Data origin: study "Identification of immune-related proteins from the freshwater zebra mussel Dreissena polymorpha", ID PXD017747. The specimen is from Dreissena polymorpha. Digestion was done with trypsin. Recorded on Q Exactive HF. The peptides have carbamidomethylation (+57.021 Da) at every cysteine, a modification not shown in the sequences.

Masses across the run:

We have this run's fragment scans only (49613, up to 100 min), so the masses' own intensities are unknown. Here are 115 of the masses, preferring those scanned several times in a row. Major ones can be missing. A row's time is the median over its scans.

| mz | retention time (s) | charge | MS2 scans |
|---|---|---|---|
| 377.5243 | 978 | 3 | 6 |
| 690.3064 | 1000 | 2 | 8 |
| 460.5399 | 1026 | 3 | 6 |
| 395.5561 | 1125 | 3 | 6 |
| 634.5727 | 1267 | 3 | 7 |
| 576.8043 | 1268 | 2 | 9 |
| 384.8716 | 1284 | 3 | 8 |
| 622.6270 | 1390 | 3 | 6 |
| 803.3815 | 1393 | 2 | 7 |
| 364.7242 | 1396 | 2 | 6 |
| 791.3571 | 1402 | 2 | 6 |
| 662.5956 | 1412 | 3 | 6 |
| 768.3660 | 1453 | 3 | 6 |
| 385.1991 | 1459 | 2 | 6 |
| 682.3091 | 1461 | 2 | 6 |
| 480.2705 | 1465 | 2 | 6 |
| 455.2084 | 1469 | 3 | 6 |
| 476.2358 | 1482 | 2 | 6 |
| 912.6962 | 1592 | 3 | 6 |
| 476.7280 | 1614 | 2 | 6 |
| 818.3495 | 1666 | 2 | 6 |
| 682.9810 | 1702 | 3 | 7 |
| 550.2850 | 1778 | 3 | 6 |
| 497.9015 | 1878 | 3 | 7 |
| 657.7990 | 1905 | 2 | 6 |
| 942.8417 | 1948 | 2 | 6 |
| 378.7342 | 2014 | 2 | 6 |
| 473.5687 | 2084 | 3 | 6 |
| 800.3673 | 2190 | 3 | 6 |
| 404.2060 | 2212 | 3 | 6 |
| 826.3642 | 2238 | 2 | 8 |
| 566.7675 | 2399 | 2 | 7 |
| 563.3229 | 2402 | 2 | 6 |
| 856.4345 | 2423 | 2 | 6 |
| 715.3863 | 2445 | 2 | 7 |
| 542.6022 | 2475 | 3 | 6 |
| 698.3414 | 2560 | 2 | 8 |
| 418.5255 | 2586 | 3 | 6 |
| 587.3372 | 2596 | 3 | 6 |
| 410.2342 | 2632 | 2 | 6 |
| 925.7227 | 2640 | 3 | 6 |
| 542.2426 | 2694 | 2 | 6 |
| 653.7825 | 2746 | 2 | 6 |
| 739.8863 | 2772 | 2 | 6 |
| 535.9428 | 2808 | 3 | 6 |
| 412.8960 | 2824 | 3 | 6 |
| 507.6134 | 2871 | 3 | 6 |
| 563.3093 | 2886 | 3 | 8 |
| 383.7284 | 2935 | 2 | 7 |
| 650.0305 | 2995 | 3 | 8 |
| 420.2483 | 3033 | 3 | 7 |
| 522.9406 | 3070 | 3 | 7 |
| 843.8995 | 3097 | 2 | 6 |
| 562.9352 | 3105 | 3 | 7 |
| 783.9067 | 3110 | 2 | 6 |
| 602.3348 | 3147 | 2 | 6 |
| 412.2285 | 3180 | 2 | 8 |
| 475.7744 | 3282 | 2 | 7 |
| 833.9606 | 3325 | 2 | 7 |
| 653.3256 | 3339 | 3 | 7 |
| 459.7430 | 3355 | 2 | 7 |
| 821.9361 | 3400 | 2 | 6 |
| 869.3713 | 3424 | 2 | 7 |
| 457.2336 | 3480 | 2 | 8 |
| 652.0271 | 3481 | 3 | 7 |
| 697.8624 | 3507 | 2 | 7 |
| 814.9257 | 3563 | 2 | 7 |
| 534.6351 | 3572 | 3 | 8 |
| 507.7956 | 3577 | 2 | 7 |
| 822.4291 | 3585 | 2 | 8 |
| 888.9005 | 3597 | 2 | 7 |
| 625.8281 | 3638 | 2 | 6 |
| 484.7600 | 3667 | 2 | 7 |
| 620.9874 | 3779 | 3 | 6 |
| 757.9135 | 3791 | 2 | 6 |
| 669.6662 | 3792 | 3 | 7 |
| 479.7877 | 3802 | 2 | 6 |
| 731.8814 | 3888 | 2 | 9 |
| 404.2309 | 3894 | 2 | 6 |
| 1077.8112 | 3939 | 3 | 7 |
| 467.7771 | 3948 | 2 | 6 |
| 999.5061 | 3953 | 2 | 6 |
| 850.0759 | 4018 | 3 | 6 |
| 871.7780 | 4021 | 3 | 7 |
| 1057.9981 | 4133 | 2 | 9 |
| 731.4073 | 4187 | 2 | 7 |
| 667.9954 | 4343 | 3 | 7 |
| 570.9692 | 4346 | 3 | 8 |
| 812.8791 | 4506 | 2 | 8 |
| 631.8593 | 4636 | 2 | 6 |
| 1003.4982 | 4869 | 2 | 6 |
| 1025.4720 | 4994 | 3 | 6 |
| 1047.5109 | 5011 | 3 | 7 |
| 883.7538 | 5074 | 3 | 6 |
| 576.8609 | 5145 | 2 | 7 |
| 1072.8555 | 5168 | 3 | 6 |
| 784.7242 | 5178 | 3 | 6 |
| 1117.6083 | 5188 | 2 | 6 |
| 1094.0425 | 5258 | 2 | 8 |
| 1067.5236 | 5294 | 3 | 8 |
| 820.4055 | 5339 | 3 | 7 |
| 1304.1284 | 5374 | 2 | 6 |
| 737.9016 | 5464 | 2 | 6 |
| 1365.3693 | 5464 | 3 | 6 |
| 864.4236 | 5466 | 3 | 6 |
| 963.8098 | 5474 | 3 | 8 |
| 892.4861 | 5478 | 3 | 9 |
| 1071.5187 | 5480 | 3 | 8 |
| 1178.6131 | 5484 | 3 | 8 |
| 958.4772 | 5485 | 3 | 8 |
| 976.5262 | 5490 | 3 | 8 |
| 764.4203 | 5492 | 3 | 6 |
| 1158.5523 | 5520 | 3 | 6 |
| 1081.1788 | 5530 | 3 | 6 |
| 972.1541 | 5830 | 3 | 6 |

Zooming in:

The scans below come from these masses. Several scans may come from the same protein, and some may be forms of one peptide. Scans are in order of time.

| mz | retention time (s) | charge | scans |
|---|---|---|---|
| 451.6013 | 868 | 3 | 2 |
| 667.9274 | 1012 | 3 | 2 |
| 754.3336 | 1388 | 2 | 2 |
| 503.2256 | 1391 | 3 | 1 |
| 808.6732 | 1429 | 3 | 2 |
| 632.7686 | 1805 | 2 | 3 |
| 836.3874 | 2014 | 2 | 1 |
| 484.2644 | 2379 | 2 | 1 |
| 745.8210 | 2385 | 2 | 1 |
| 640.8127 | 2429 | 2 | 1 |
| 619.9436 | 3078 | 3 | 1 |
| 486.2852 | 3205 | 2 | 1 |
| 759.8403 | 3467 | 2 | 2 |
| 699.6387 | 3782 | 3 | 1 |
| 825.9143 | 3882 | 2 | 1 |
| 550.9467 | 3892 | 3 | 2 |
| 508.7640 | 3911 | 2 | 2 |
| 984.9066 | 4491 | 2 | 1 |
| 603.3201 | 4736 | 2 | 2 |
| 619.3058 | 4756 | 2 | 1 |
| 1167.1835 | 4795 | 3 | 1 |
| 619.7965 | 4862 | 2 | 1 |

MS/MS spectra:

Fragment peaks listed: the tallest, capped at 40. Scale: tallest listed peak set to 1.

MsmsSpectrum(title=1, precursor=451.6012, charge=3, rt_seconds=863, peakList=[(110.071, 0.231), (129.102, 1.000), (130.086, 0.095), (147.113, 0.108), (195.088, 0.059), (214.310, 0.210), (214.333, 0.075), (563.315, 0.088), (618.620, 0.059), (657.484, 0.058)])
Peak identities: y1 +K 147.113, b2^2 +KK 129.102, y1-NH3 130.086
Candidate: KKPDFKEFLAK isolated at M+2
ID confidence: toss-up, 60%
Other candidates: anything else [toss-up, 40%]

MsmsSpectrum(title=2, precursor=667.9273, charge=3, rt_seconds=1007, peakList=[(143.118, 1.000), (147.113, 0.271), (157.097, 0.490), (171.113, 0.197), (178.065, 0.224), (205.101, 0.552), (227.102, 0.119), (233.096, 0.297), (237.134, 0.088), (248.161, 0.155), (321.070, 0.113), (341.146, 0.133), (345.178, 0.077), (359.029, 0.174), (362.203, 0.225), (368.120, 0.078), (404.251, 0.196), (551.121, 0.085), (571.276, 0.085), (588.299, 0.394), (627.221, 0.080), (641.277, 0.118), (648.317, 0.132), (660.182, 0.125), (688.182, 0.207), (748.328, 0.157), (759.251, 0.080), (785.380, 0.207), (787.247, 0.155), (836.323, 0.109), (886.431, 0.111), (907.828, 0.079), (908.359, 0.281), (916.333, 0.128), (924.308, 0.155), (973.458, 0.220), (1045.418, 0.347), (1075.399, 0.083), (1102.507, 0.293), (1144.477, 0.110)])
Peak identities: y1 +K 147.113, y2 +T 248.161, y3 +N 362.203, y5 +PE 588.299, y6 +C 748.328, y7 +C 908.359, y8 +H 1045.418, y9 +V 1144.477, y10^2 +H 641.277, y13^2 +CDD 836.323, y14^2 +C 916.333, b2 +AV 171.113, y3-NH3 345.178, y5-NH3 571.276, y14-NH3^2 907.828, a2 143.118, internal-PE 227.102, internal-HV 237.134, internal-CC 321.070, internal-PEN 341.146, internal-DDH 368.120, internal-CCDD 551.121
Candidate: AVCCDDHVHCCPENTK
ID confidence: near certain, 99%

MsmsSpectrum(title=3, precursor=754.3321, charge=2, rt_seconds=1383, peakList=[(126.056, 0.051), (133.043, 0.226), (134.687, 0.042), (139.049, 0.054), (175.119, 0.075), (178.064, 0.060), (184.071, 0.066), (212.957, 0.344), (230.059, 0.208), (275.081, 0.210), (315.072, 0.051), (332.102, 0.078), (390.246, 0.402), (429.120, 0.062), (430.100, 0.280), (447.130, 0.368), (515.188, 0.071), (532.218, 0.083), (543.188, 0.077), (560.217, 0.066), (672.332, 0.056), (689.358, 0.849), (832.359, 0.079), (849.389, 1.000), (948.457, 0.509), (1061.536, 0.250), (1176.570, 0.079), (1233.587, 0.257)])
Peak identities: y1 +R 175.119, y3 +KS 390.246, y6 +PSD 689.358, y7 +C 849.389, y8 +V 948.457, y9 +L 1061.536, y10 +D 1176.570, y11 +G 1233.587, b2 +CN 275.081, b3 +G 332.102, b4 +D 447.130, b5 +L 560.217, y6-NH3 672.332, y7-NH3 832.359, b3-NH3 315.072, b4-H2O 429.120, b4-NH3 430.100, b5-NH3 543.188, a1 133.043, a5 532.218
Candidate: CNGDLVCPSDKSR
ID confidence: near certain, 99%

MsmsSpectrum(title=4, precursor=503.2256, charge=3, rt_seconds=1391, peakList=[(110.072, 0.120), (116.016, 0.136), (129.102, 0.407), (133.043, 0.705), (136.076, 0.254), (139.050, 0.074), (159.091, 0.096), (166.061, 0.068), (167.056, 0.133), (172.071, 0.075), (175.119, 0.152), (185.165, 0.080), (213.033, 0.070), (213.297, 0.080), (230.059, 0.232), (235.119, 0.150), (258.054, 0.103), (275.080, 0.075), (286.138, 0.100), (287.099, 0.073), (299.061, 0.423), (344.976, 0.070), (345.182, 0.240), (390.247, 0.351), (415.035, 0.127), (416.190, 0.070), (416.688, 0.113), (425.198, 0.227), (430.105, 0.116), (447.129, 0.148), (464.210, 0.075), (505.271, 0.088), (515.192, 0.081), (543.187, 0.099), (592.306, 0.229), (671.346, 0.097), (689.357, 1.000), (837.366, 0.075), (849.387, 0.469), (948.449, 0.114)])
The same neutral mass as scan 3, in a different charge state and at about the same time. The peaks in common include scan 3's b2, b4, y1, y3, y6, y7 and y8.
Peak identities: y1 +R 175.119, y3 +KS 390.247, y4 +D 505.271, y5 +S 592.306, y6 +P 689.357, y6^2 345.182, y7 +C 849.387, y7^2 425.198, y8 +V 948.449, b2 +CN 275.080, b4 +GD 447.129, y6-H2O 671.346, y7-H2O^2 416.190, y7-NH3^2 416.688, b2-NH3 258.054, b4-NH3 430.105, b5-NH3 543.187, a1 133.043, internal-NG 172.071, internal-GDL 286.138, internal-NGD 287.099
Candidate: CNGDLVCPSDKSR
ID confidence: near certain, 99%

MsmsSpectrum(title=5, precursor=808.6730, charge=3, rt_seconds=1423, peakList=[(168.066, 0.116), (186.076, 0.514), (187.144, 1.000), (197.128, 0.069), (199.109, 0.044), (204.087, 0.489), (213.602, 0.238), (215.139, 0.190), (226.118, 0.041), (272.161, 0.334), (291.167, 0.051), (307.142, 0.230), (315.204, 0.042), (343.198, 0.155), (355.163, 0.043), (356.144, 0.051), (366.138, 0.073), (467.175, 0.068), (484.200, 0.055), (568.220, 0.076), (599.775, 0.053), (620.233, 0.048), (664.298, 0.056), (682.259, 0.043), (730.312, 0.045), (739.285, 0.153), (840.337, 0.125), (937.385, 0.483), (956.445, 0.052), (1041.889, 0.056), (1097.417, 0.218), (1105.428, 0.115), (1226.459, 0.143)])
Peak identities: y2 +CK 307.142, y3 +C 467.175, y4 +T 568.220, y5 +N 682.259, y6 +G 739.285, y7 +T 840.337, y8 +P 937.385, y9 +C 1097.417, y10 +E 1226.459, y19^2 1105.428, b2 +TL 215.139, b3 +G 272.161, b4 +A 343.198, b11^2 599.775, b12^2 +E 664.298, b2-H2O 197.128, b9-H2O 956.445, a2 187.144, a4 315.204, internal-PT 199.109
Candidate: TLGAVKCDESHECPTGNTCCK
ID confidence: near certain, 99%

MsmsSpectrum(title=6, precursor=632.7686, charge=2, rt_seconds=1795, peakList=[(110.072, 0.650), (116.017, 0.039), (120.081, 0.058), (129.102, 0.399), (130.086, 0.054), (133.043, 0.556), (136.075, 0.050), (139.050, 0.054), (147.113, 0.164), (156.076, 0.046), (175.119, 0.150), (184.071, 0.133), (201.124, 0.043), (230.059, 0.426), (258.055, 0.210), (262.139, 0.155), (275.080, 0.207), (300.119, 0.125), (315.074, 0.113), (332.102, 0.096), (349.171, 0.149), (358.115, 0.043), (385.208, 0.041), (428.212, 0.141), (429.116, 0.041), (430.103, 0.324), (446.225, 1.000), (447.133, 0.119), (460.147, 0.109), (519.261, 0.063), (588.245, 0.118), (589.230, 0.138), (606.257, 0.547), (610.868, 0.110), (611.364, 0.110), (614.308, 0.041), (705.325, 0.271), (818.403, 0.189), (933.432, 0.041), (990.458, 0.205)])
Relative to scan 3, this peptide measures about 243.13 Da lighter. Shared peaks include scan 3's b2, b3 and b4. Shifted by that mass: scan 3's y6 to 446.225 (y4 here), y7 to 606.257 (y5 here), y8 to 705.325 (y6 here), y9 to 818.403 (y7 here), y10 to 933.432 (y8 here).
Peak identities: y1 +K 147.113, y2 +D 262.139, y3 +S 349.171, y4 +P 446.225, y5 +C 606.257, y6 +V 705.325, y7 +L 818.403, y8 +D 933.432, y9 +G 990.458, b2 +CN 275.080, b3 +G 332.102, b4 +D 447.133, y1-H2O 129.102, y1-NH3 130.086, y4-H2O 428.212, y5-H2O 588.245, y5-NH3 589.230, b2-NH3 258.055, b3-NH3 315.074, b4-H2O 429.116, b4-NH3 430.103, a1 133.043, internal-PSD 300.119, internal-GDLV 385.208, internal-CPSD 460.147
Candidate: CNGDLVCPSDK
ID confidence: near certain, 99%

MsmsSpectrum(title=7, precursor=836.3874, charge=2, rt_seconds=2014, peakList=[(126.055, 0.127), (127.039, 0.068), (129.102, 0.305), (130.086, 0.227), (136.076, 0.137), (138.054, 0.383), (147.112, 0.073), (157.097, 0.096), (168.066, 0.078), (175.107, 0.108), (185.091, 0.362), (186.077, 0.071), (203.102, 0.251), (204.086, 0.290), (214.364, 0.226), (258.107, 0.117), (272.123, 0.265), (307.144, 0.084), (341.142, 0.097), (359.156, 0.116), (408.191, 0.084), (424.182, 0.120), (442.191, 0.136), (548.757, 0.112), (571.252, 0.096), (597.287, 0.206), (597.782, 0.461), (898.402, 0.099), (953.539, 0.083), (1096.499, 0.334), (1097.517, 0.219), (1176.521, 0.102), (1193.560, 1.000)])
Peak identities: y1 +K 147.112, y2 +C 307.144, y3 +T 408.191, y4 +Y 571.252, y7 +VNN 898.402, y9 +PT 1096.499, y9^2 548.757, y10 +P 1193.560, y10^2 597.287, b2 +TT 203.102, y1-H2O 129.102, y1-NH3 130.086, y10-NH3 1176.521, b2-H2O 185.091, b3-H2O 272.123, b4-H2O 359.156, a2 175.107, imm. Y 136.076
Candidate: TTSSTPPTVNNYTCK isolated at M+1
ID confidence: near certain, 99%

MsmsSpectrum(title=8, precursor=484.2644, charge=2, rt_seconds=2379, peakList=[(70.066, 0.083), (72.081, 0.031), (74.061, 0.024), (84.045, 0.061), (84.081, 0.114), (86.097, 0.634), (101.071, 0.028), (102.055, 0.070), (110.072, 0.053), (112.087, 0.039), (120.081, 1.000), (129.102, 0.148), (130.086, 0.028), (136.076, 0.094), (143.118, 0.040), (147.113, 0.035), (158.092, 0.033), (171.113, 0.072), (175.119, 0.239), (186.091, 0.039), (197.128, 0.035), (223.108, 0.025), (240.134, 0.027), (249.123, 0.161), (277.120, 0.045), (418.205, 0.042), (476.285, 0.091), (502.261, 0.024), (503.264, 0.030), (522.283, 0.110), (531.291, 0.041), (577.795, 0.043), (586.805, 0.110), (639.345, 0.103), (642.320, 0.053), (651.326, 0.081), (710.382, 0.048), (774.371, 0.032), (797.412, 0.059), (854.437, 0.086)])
Peak identities: y1 +R 175.119, y4 +SLT 476.285, y5 +Y 639.345, y6 +A 710.382, y7 +S 797.412, y8 +G 854.437, b2 +LG 171.113, y1-NH3 158.092, b3-H2O 240.134, a2 143.118, imm. T 74.061, imm. L/I 86.097, imm. R-NH3 112.087, imm. Y 136.076
Candidate: LGSAYSLTR
ID confidence: near certain, 99%

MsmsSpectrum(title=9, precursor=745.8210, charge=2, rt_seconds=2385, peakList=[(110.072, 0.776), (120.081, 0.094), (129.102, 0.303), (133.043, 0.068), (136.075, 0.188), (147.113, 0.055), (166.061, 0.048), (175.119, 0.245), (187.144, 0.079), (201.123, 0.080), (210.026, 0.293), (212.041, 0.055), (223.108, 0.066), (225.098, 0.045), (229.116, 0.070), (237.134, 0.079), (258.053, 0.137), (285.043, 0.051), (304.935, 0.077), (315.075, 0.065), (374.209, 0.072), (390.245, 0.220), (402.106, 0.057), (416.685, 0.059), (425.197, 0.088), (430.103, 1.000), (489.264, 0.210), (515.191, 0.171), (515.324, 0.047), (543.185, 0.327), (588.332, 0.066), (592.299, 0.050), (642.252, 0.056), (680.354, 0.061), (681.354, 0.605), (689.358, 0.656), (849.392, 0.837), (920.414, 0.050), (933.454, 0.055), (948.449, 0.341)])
Compared with scan 3, the neutral mass is about 17.02 Da lighter. Shared peaks include scan 3's y1, y3, y6, y7 and y8. Shifted by that mass: scan 3's b2 to 258.053, b3 to 315.075, b4 to 430.103, b5 to 543.185.
Peak identities: y1 +R 175.119, y3 +KS 390.245, y5 +SD 592.299, y6 +P 689.358, y7 +C 849.392, y7^2 425.197, y8 +V 948.449, b2 +CN[-17.0265] 258.053, b3 +G 315.075, b4 +D 430.103, b5 +L 543.185, b6 +V 642.252, y7-NH3^2 416.685, a1 133.043, a4 402.106, a5 515.191, internal-DL-CO 201.123, internal-DL 229.116
Candidate: CN[-17.0265]GDLVCPSDKSR
ID confidence: likely, 75%
Other candidates: anything else [long shot, 25%]

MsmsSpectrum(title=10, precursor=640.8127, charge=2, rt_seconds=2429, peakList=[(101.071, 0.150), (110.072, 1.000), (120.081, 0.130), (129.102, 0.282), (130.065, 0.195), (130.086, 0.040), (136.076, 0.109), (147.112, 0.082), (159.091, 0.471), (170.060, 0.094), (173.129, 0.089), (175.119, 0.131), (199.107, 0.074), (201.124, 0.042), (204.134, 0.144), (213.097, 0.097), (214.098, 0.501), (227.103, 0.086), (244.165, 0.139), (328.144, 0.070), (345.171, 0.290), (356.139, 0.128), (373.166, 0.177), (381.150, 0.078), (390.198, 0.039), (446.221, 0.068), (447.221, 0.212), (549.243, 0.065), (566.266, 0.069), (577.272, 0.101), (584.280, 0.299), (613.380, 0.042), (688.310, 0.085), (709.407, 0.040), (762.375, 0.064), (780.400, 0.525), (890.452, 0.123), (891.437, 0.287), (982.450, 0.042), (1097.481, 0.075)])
Peak identities: y1 +K 147.112, y2 +G 204.134, y4 +GE 390.198, y5 +G 447.221, y6 +H 584.280, y8 +PV 780.400, b2 +WW 373.166, b7^2 446.221, y1-H2O 129.102, y1-NH3 130.086, y6-H2O 566.266, y9-H2O 890.452, a2 345.171, internal-HGGE 381.150, internal-PVHGGE 577.272, imm. Q 101.071, imm. H 110.072, imm. W 159.091
Candidate: WWQPVHGGEGK
ID confidence: near certain, 99%

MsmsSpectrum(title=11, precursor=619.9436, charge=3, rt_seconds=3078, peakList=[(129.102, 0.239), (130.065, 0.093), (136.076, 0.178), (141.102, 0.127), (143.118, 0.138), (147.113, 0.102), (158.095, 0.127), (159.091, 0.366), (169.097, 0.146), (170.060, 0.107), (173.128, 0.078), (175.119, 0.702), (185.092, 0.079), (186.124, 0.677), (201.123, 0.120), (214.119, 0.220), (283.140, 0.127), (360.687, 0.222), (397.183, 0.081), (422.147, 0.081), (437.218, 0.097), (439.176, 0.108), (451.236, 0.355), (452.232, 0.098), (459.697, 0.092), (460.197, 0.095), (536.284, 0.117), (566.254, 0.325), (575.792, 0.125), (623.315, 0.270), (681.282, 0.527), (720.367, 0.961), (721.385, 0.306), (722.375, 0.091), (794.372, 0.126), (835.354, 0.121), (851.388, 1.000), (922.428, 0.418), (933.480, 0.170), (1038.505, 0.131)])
Peak identities: y1 +R 175.119, y3 +FE 451.236, y4 +D 566.254, y5 +D 681.282, y6 +L 794.372, y7 +G 851.388, y8 +A 922.428, b3 +WDH 439.176, b7 835.354, y1-NH3 158.095, b8-H2O^2 459.697, b8-NH3^2 460.197, internal-PGQ 283.140, internal-PGQN 397.183, imm. W 159.091
Candidate: WDHPGQNTAGLDDFER
ID confidence: near certain, 99%

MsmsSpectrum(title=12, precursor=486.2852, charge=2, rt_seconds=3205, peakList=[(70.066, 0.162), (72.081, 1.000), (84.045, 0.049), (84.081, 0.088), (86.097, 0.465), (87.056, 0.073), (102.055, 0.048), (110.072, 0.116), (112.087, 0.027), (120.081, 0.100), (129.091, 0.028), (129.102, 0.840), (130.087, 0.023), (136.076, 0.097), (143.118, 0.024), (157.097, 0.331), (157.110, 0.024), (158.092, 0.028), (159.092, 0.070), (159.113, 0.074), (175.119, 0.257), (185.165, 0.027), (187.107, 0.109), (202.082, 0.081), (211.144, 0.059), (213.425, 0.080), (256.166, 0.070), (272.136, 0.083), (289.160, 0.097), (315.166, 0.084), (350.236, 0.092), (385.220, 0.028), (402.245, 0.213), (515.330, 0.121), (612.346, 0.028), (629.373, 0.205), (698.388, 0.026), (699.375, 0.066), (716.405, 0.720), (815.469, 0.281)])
Peak identities: y1 +R 175.119, y2 +N 289.160, y3 +L 402.245, y4 +L 515.330, y5 +N 629.373, y6 +S 716.405, y7 +V 815.469, b2 +GV 157.097, b3 +V 256.166, y1-H2O 157.110, y1-NH3 158.092, y2-NH3 272.136, y3-NH3 385.220, y5-NH3 612.346, y6-H2O 698.388, y6-NH3 699.375, a2 129.102, internal-VS-CO 159.113, internal-VS 187.107, internal-SN 202.082, internal-SNL 315.166, imm. V 72.081, imm. L/I 86.097, imm. N 87.056, imm. R-NH3 112.087
Candidate: GVVSNLLNR
ID confidence: near certain, 99%

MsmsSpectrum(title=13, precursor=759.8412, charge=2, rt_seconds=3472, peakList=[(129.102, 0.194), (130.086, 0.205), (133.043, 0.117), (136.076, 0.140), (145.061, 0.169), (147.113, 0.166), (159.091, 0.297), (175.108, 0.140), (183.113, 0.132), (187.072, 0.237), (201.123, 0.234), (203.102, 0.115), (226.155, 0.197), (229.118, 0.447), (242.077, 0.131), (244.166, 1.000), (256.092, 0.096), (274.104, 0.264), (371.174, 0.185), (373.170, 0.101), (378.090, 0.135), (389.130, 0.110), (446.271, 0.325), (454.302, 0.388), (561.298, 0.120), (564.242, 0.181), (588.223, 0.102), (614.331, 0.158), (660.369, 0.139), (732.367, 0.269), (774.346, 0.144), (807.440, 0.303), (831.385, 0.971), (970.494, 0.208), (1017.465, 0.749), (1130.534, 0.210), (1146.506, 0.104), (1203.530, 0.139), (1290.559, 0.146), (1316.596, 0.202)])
Peak identities: y1 +K 147.113, y2 +P 244.166, y4 +PL 454.302, y5 +C 614.331, y7 +GC 831.385, y8 +W 1017.465, y9 +E 1146.506, y10 +G 1203.530, y11 +S 1290.559, b2 +LD 229.118, b4 +SG 373.170, y1-H2O 129.102, y1-NH3 130.086, y2-H2O 226.155, a2 201.123, internal-SG 145.061, internal-GE 187.072, internal-SGE-H2O 256.092, internal-SGE 274.104, internal-CPL 371.174, internal-GCC 378.090, internal-DSGE 389.130, imm. C(cam) 133.043, imm. W 159.091
Candidate: LDSGEWGCCPLPK
ID confidence: near certain, 99%

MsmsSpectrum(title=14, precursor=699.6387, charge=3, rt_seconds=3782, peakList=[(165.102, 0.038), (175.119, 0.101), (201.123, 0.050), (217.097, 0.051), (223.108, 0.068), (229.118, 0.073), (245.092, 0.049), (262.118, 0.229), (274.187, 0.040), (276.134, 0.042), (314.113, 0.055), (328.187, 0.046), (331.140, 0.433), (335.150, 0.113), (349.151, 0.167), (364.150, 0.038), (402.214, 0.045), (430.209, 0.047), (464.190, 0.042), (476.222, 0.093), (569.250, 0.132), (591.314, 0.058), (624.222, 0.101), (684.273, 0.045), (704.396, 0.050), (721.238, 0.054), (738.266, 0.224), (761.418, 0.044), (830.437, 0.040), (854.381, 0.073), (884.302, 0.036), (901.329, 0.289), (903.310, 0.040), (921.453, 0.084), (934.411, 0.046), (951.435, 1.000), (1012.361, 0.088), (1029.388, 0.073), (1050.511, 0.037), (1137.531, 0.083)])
Peak identities: y1 +R 175.119, y2 +C 335.150, y3 +E 464.190, y4 +C 624.222, y5 +N 738.266, y6 +Y 901.329, y7 +Q 1029.388, b5 591.314, b6 +L 704.396, b7 +G 761.418, b8 +C 921.453, y5-NH3 721.238, y6-NH3 884.302, y7-NH3 1012.361, b9-H2O 1050.511, internal-SFE 364.150
Candidate: KVSFELGCFQYNCECR
ID confidence: near certain, 99%
Further peaks fit a co-eluting peptide: FNSVPGIDCSFR (2+, m/z 699.83): b2 262.118, b3 349.151, y4 569.250, y5 684.273, y7 854.381, y8 951.435, y10 1137.531

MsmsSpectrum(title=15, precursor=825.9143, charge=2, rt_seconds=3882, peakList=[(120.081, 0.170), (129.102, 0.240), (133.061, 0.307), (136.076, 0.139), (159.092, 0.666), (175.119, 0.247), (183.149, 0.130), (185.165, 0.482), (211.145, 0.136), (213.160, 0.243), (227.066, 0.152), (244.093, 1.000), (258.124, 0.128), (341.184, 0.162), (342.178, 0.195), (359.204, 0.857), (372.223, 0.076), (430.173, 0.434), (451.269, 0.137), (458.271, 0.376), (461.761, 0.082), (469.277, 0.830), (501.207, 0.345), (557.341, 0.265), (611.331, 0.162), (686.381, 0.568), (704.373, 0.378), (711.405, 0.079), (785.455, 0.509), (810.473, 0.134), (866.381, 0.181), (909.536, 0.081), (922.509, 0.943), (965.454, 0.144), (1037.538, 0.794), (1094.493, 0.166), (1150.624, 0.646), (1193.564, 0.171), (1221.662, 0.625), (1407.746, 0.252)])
Peak identities: y1 +R 175.119, y3 +PS 359.204, y4 +V 458.271, y5 +V 557.341, y6 +E 686.381, y7 +V 785.455, y8 +H 922.509, y8^2 461.761, y9 +D 1037.538, y10 +L 1150.624, y11 +A 1221.662, y11^2 611.331, y12 +W 1407.746, y12^2 704.373, b2 +DQ 244.093, b3 +W 430.173, b4 +A 501.207, b7 +LDH 866.381, b8 +V 965.454, b9 +E 1094.493, b10 +V 1193.564, y3-NH3 342.178, b2-NH3 227.066, internal-WA 258.124, imm. W 159.092
Candidate: DQWALDHVEVVPSR
ID confidence: near certain, 99%
Further peaks fit a co-eluting peptide: VIEPPLYTGSKEHIVVELPPGAK (3+, m/z 825.13): b2 213.160, y4 372.223, y5 469.277, y7 711.405, y8 810.473, y9 909.536

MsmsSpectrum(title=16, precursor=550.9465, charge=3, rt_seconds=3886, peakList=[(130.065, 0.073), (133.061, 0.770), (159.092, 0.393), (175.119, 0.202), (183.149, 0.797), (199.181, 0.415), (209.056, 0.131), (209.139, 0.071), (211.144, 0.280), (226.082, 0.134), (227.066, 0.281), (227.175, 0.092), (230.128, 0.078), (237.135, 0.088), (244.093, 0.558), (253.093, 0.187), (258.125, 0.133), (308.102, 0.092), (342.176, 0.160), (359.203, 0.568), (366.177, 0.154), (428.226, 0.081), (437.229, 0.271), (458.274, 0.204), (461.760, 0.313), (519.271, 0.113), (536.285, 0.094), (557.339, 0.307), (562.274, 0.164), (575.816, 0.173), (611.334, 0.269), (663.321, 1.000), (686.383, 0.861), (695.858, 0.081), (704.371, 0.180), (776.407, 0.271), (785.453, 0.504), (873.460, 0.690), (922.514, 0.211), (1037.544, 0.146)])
The same neutral mass as scan 15, at another charge and at about the same time. Shared peaks include that scan's y5, y6, y7, y8, y8^2, y9, y11^2 and y12^2.
Peak identities: y1 +R 175.119, y3 +PS 359.203, y4 +V 458.274, y5 +V 557.339, y6 +E 686.383, y7 +V 785.453, y8 +H 922.514, y8^2 461.760, y9 +D 1037.544, y9^2 519.271, y10^2 +L 575.816, y11^2 +A 611.334, y12^2 +W 704.371, b2 +DQ 244.093, y3-NH3 342.176, y12-NH3^2 695.858, b2-H2O 226.082, b2-NH3 227.066, internal-HV-CO 209.139, internal-WA-CO 230.128, internal-HV 237.135, internal-DH 253.093, internal-WA 258.125, internal-LDH 366.177, imm. W 159.092
Candidate: DQWALDHVEVVPSR
ID confidence: near certain, 99%

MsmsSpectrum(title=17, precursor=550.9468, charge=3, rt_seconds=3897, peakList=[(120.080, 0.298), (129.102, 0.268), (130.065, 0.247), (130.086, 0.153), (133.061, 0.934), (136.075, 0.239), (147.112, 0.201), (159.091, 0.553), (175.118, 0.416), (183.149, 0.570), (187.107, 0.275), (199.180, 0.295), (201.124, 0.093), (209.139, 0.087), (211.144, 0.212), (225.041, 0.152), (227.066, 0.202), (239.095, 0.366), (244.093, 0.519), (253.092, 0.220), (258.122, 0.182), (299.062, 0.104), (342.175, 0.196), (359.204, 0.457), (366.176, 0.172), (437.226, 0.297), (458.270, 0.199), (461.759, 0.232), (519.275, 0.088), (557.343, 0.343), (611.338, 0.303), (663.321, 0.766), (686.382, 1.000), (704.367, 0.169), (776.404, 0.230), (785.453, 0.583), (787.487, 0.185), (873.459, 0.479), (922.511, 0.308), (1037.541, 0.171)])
Same precursor as scan 16 and at about the same time. The peaks in common include scan 16's y6, y7, y8, y8^2, y9, y9^2, y11^2 and y12^2.
Peak identities: y1 +R 175.118, y3 +PS 359.204, y4 +V 458.270, y5 +V 557.343, y6 +E 686.382, y7 +V 785.453, y8 +H 922.511, y8^2 461.759, y9 +D 1037.541, y9^2 519.275, y11^2 +AL 611.338, y12^2 +W 704.367, b2 +DQ 244.093, y3-NH3 342.175, b2-NH3 227.066, internal-DH 253.092, internal-WA 258.122, internal-LDH 366.176, imm. W 159.091
Candidate: DQWALDHVEVVPSR
ID confidence: near certain, 99%

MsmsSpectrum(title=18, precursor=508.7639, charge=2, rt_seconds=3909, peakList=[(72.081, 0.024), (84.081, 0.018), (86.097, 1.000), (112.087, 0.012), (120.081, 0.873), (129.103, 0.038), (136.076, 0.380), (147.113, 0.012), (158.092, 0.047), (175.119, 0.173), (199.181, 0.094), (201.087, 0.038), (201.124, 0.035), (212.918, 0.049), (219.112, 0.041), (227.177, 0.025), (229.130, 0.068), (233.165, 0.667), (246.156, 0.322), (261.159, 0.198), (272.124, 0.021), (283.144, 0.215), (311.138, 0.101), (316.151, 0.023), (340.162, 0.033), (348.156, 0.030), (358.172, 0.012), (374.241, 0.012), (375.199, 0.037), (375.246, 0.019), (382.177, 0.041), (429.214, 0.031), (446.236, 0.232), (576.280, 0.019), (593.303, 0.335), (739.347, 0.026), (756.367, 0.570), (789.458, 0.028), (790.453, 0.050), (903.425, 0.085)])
Peak identities: y1 +R 175.119, y2 +A 246.156, y3 +E 375.199, y4 +A 446.236, y5 +F 593.303, y6 +Y 756.367, b2 +LF 261.159, y1-NH3 158.092, y2-NH3 229.130, y3-NH3 358.172, y5-NH3 576.280, y6-NH3 739.347, a2 233.165, internal-AE 201.087, internal-FA 219.112, internal-AEA 272.124, internal-FY-CO 283.144, internal-FY 311.138, internal-FAE 348.156, internal-YFA 382.177, imm. L/I 86.097, imm. R-NH3 112.087, imm. F 120.081, imm. Y 136.076
Candidate: LFYFAEAR
ID confidence: near certain, 99%

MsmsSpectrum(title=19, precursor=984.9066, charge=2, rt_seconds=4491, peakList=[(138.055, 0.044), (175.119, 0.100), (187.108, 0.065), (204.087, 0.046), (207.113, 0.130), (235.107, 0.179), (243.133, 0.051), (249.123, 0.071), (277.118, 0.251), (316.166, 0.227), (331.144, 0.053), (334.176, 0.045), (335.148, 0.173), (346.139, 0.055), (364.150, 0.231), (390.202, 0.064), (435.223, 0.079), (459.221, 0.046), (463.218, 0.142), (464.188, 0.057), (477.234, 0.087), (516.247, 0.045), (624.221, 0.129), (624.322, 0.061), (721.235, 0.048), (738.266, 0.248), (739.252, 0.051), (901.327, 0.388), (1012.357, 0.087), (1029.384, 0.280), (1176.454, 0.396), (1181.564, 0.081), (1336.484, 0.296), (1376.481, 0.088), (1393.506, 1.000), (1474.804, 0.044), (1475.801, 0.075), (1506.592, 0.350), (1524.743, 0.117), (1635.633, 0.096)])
Against scan 14, the neutral mass is about 128.10 Da lighter. The peaks in common include that scan's y1, y2, y3, y4, y5, y6 and y7. Shifted by that mass: that scan's b5 to 463.218 (b4 here).
Peak identities: y1 +R 175.119, y2 +C 335.148, y3 +E 464.188, y4 +C 624.221, y5 +N 738.266, y6 +Y 901.327, y7 +Q 1029.384, y8 +F 1176.454, y9 +C 1336.484, y10 +G 1393.506, y11 +L 1506.592, y12 +E 1635.633, b2 +VS 187.108, b3 +F 334.176, b4 +E 463.218, y5-NH3 721.235, y7-NH3 1012.357, y10-NH3 1376.481, b3-H2O 316.166, a4 435.223, internal-SF-CO 207.113, internal-SF 235.107, internal-EL 243.133, internal-FE-CO 249.123, internal-FE 277.118, internal-LGC 331.144, internal-SFE-H2O 346.139, internal-SFE 364.150, internal-FEL 390.202, internal-SFEL 477.234
Candidate: VSFELGCFQYNCECR
ID confidence: near certain, 99%

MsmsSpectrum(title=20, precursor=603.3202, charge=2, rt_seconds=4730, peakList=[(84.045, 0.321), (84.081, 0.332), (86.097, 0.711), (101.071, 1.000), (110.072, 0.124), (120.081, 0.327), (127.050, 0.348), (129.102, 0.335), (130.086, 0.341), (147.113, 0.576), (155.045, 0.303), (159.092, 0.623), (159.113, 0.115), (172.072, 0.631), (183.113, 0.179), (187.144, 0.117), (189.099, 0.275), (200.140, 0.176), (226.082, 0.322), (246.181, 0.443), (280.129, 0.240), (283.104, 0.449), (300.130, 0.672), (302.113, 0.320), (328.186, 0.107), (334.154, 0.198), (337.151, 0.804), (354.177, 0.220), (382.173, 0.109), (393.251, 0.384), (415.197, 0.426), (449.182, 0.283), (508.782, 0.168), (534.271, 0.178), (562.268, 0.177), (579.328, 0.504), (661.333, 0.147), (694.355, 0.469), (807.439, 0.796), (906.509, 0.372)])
Peak identities: y1 +K 147.113, y2 +V 246.181, y3 +F 393.251, y4 +W 579.328, y5 +D 694.355, y6 +L 807.439, y7 +V 906.509, b2 +GN 172.072, b3 +Q 300.130, y1-H2O 129.102, y1-NH3 130.086, y8-H2O^2 508.782, b2-NH3 155.045, b3-NH3 283.104, b4-NH3 382.173, internal-DW 302.113, internal-VLD 328.186, internal-WF 334.154, internal-LDW 415.197, internal-DWF 449.182, internal-LDWF 562.268, imm. Q-NH3 84.045, imm. K-NH3 84.081, imm. L/I 86.097, imm. Q 101.071, imm. F 120.081, imm. W 159.092
Candidate: GNQVLDWFVK
ID confidence: near certain, 99%

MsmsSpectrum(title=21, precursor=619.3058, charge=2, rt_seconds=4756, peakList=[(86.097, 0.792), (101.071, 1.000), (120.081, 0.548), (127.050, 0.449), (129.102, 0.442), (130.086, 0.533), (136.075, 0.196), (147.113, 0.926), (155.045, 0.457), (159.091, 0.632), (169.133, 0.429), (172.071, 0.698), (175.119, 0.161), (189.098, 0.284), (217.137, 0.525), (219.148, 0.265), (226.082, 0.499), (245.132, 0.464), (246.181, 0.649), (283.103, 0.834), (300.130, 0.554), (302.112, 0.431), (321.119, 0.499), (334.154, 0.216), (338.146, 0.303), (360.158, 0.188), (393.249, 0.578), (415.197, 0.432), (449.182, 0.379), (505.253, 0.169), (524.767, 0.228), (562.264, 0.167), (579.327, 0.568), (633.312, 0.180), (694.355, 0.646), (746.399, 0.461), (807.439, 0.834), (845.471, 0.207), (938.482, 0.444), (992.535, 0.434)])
Peak identities: y1 +K 147.113, y2 +V 246.181, y3 +F 393.249, y4 +W 579.327, y5 +D 694.355, y6 +L 807.439, y7 +M 938.482, b2 +GN 172.071, b3 +Q 300.130, y1-H2O 129.102, y1-NH3 130.086, y8-H2O^2 524.767, b2-NH3 155.045, b3-NH3 283.103, internal-DW 302.112, internal-WF 334.154, internal-MLD 360.158, internal-LDW 415.197, internal-DWF 449.182, internal-LDWF 562.264, imm. L/I 86.097, imm. Q 101.071, imm. F 120.081, imm. W 159.091
Candidate: GNQMLDWFVK
ID confidence: near certain, 99%
Further peaks fit a co-eluting peptide: IMFVLQIGCR (2+, m/z 618.83): y1 175.119, b2 245.132, y4 505.253, y5 633.312, y6 746.399, y7 845.471, y8 992.535

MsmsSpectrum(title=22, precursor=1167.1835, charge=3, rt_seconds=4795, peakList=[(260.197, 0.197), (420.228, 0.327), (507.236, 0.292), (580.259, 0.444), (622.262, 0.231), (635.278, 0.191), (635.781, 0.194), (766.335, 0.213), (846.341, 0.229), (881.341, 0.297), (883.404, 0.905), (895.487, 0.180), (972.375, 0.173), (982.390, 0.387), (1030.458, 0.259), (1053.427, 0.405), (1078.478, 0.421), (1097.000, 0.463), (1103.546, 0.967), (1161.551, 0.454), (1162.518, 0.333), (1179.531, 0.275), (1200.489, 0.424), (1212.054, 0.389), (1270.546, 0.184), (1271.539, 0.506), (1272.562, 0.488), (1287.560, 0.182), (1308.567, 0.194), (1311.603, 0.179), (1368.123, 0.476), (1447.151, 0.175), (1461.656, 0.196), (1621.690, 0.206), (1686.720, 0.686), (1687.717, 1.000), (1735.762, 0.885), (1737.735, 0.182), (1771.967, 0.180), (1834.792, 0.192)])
Peak identities: none made
Candidate: no peptide assigned

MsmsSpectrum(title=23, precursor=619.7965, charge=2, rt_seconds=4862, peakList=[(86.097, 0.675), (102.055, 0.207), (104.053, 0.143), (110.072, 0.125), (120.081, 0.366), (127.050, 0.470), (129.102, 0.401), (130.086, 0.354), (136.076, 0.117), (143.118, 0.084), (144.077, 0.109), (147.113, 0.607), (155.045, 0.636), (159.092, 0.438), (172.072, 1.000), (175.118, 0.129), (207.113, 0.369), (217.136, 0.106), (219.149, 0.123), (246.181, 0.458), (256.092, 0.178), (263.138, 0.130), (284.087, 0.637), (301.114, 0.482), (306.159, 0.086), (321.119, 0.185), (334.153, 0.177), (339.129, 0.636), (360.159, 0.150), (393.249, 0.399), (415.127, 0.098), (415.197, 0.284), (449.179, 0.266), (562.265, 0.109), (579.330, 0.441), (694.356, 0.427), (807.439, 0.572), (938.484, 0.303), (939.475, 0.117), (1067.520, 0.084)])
Peak identities: y1 +K 147.113, y2 +V 246.181, y3 +F 393.249, y4 +W 579.330, y5 +D 694.356, y6 +L 807.439, y7 +M 938.484, y8 +E 1067.520, b2 +GN 172.072, b3 +E 301.114, y1-H2O 129.102, y1-NH3 130.086, b2-NH3 155.045, b3-NH3 284.087, b4-NH3 415.127, a2 144.077, internal-WF-CO 306.159, internal-WF 334.153, internal-MLD 360.159, internal-LDW 415.197, internal-DWF 449.179, internal-LDWF 562.265, imm. L/I 86.097, imm. E 102.055, imm. M 104.053, imm. F 120.081, imm. W 159.092
Candidate: GNEMLDWFVK
ID confidence: near certain, 99%

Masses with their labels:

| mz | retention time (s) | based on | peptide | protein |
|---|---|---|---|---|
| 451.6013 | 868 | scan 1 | KKPDFKEFLAK isolated at M+2 (uncertain) | cAMP-dependent protein kinase (A0A9D4R011), if the peptide is right |
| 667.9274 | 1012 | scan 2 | AVCCDDHVHCCPENTK | Granulins domain-containing protein (A0A9D4C4F7) |
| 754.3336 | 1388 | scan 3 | CNGDLVCPSDKSR | Uncharacterized protein (A0A9D4RIZ7) |
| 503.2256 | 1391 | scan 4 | CNGDLVCPSDKSR | Uncharacterized protein (A0A9D4RIZ7) |
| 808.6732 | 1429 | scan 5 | TLGAVKCDESHECPTGNTCCK | Granulins domain-containing protein (A0A9D4C4F7) |
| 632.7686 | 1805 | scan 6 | CNGDLVCPSDK | Uncharacterized protein (A0A9D4RIZ7) |
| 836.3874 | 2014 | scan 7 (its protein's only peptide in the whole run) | TTSSTPPTVNNYTCK isolated at M+1 | Cystatin domain-containing protein (A0A9D4NFW8) (rests on one peptide) |
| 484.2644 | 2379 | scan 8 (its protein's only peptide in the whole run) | LGSAYSLTR | Cystatin domain-containing protein (A0A9D4NFW8) (rests on one peptide) |
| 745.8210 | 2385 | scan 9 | CN[-17.0265]GDLVCPSDKSR (uncertain) | Uncharacterized protein (A0A9D4RIZ7), if the peptide is right |
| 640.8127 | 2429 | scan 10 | WWQPVHGGEGK | Reelin (A0A9D4FR46) |
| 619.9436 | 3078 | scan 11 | WDHPGQNTAGLDDFER | cAMP-dependent protein kinase (A0A9D4R011) |
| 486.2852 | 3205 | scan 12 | GVVSNLLNR | Granulins domain-containing protein (A0A9D4C4F7) |
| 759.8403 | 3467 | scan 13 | LDSGEWGCCPLPK | Granulins domain-containing protein (A0A9D4C4F7) |
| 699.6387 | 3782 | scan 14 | KVSFELGCFQYNCECR | Uncharacterized protein (A0A9D4RIZ7) |
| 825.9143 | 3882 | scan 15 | DQWALDHVEVVPSR | Reelin (A0A9D4FR46) |
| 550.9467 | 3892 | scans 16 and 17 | DQWALDHVEVVPSR | Reelin (A0A9D4FR46) |
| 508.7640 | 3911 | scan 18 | LFYFAEAR | Uncharacterized protein (A0A9D4LU82) |
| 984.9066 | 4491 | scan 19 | VSFELGCFQYNCECR | Uncharacterized protein (A0A9D4RIZ7) |
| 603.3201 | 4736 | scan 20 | GNQVLDWFVK | Granulins domain-containing protein (A0A9D4C4F7) |
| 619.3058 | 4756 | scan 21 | GNQMLDWFVK | Granulins domain-containing protein (A0A9D4C4F7) |
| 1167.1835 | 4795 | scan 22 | unknown | - |
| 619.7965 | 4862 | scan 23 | GNEMLDWFVK | Granulins domain-containing protein (A0A9D4C4F7) |

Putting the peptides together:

- Scans 2, 5, 12, 13, 20, 21 and 23: 7 peptides of Granulins domain-containing protein (DPMN_059675, A0A9D4C4F7). These scans cover residues 164-192, 203-212, 499-508, 573-582, 661-681 and 2090-2098 of its 2107 residues.
- Scans 3, 4, 6, 14 and 19: 4 peptides of Uncharacterized protein (DPMN_031327, A0A9D4RIZ7). These scans cover residues 14-42 of its 83 residues. Scan 9 may belong here too.
- Scans 7 and 8: 2 peptides of Cystatin domain-containing protein (DPMN_018068, A0A9D4NFW8). These scans cover residues 53-61 and 84-98 of its 121 residues.
- Scans 10, 15, 16 and 17: 2 peptides of Reelin (DPMN_131701, A0A9D4FR46). These scans cover residues 2232-2256 of its 2271 residues.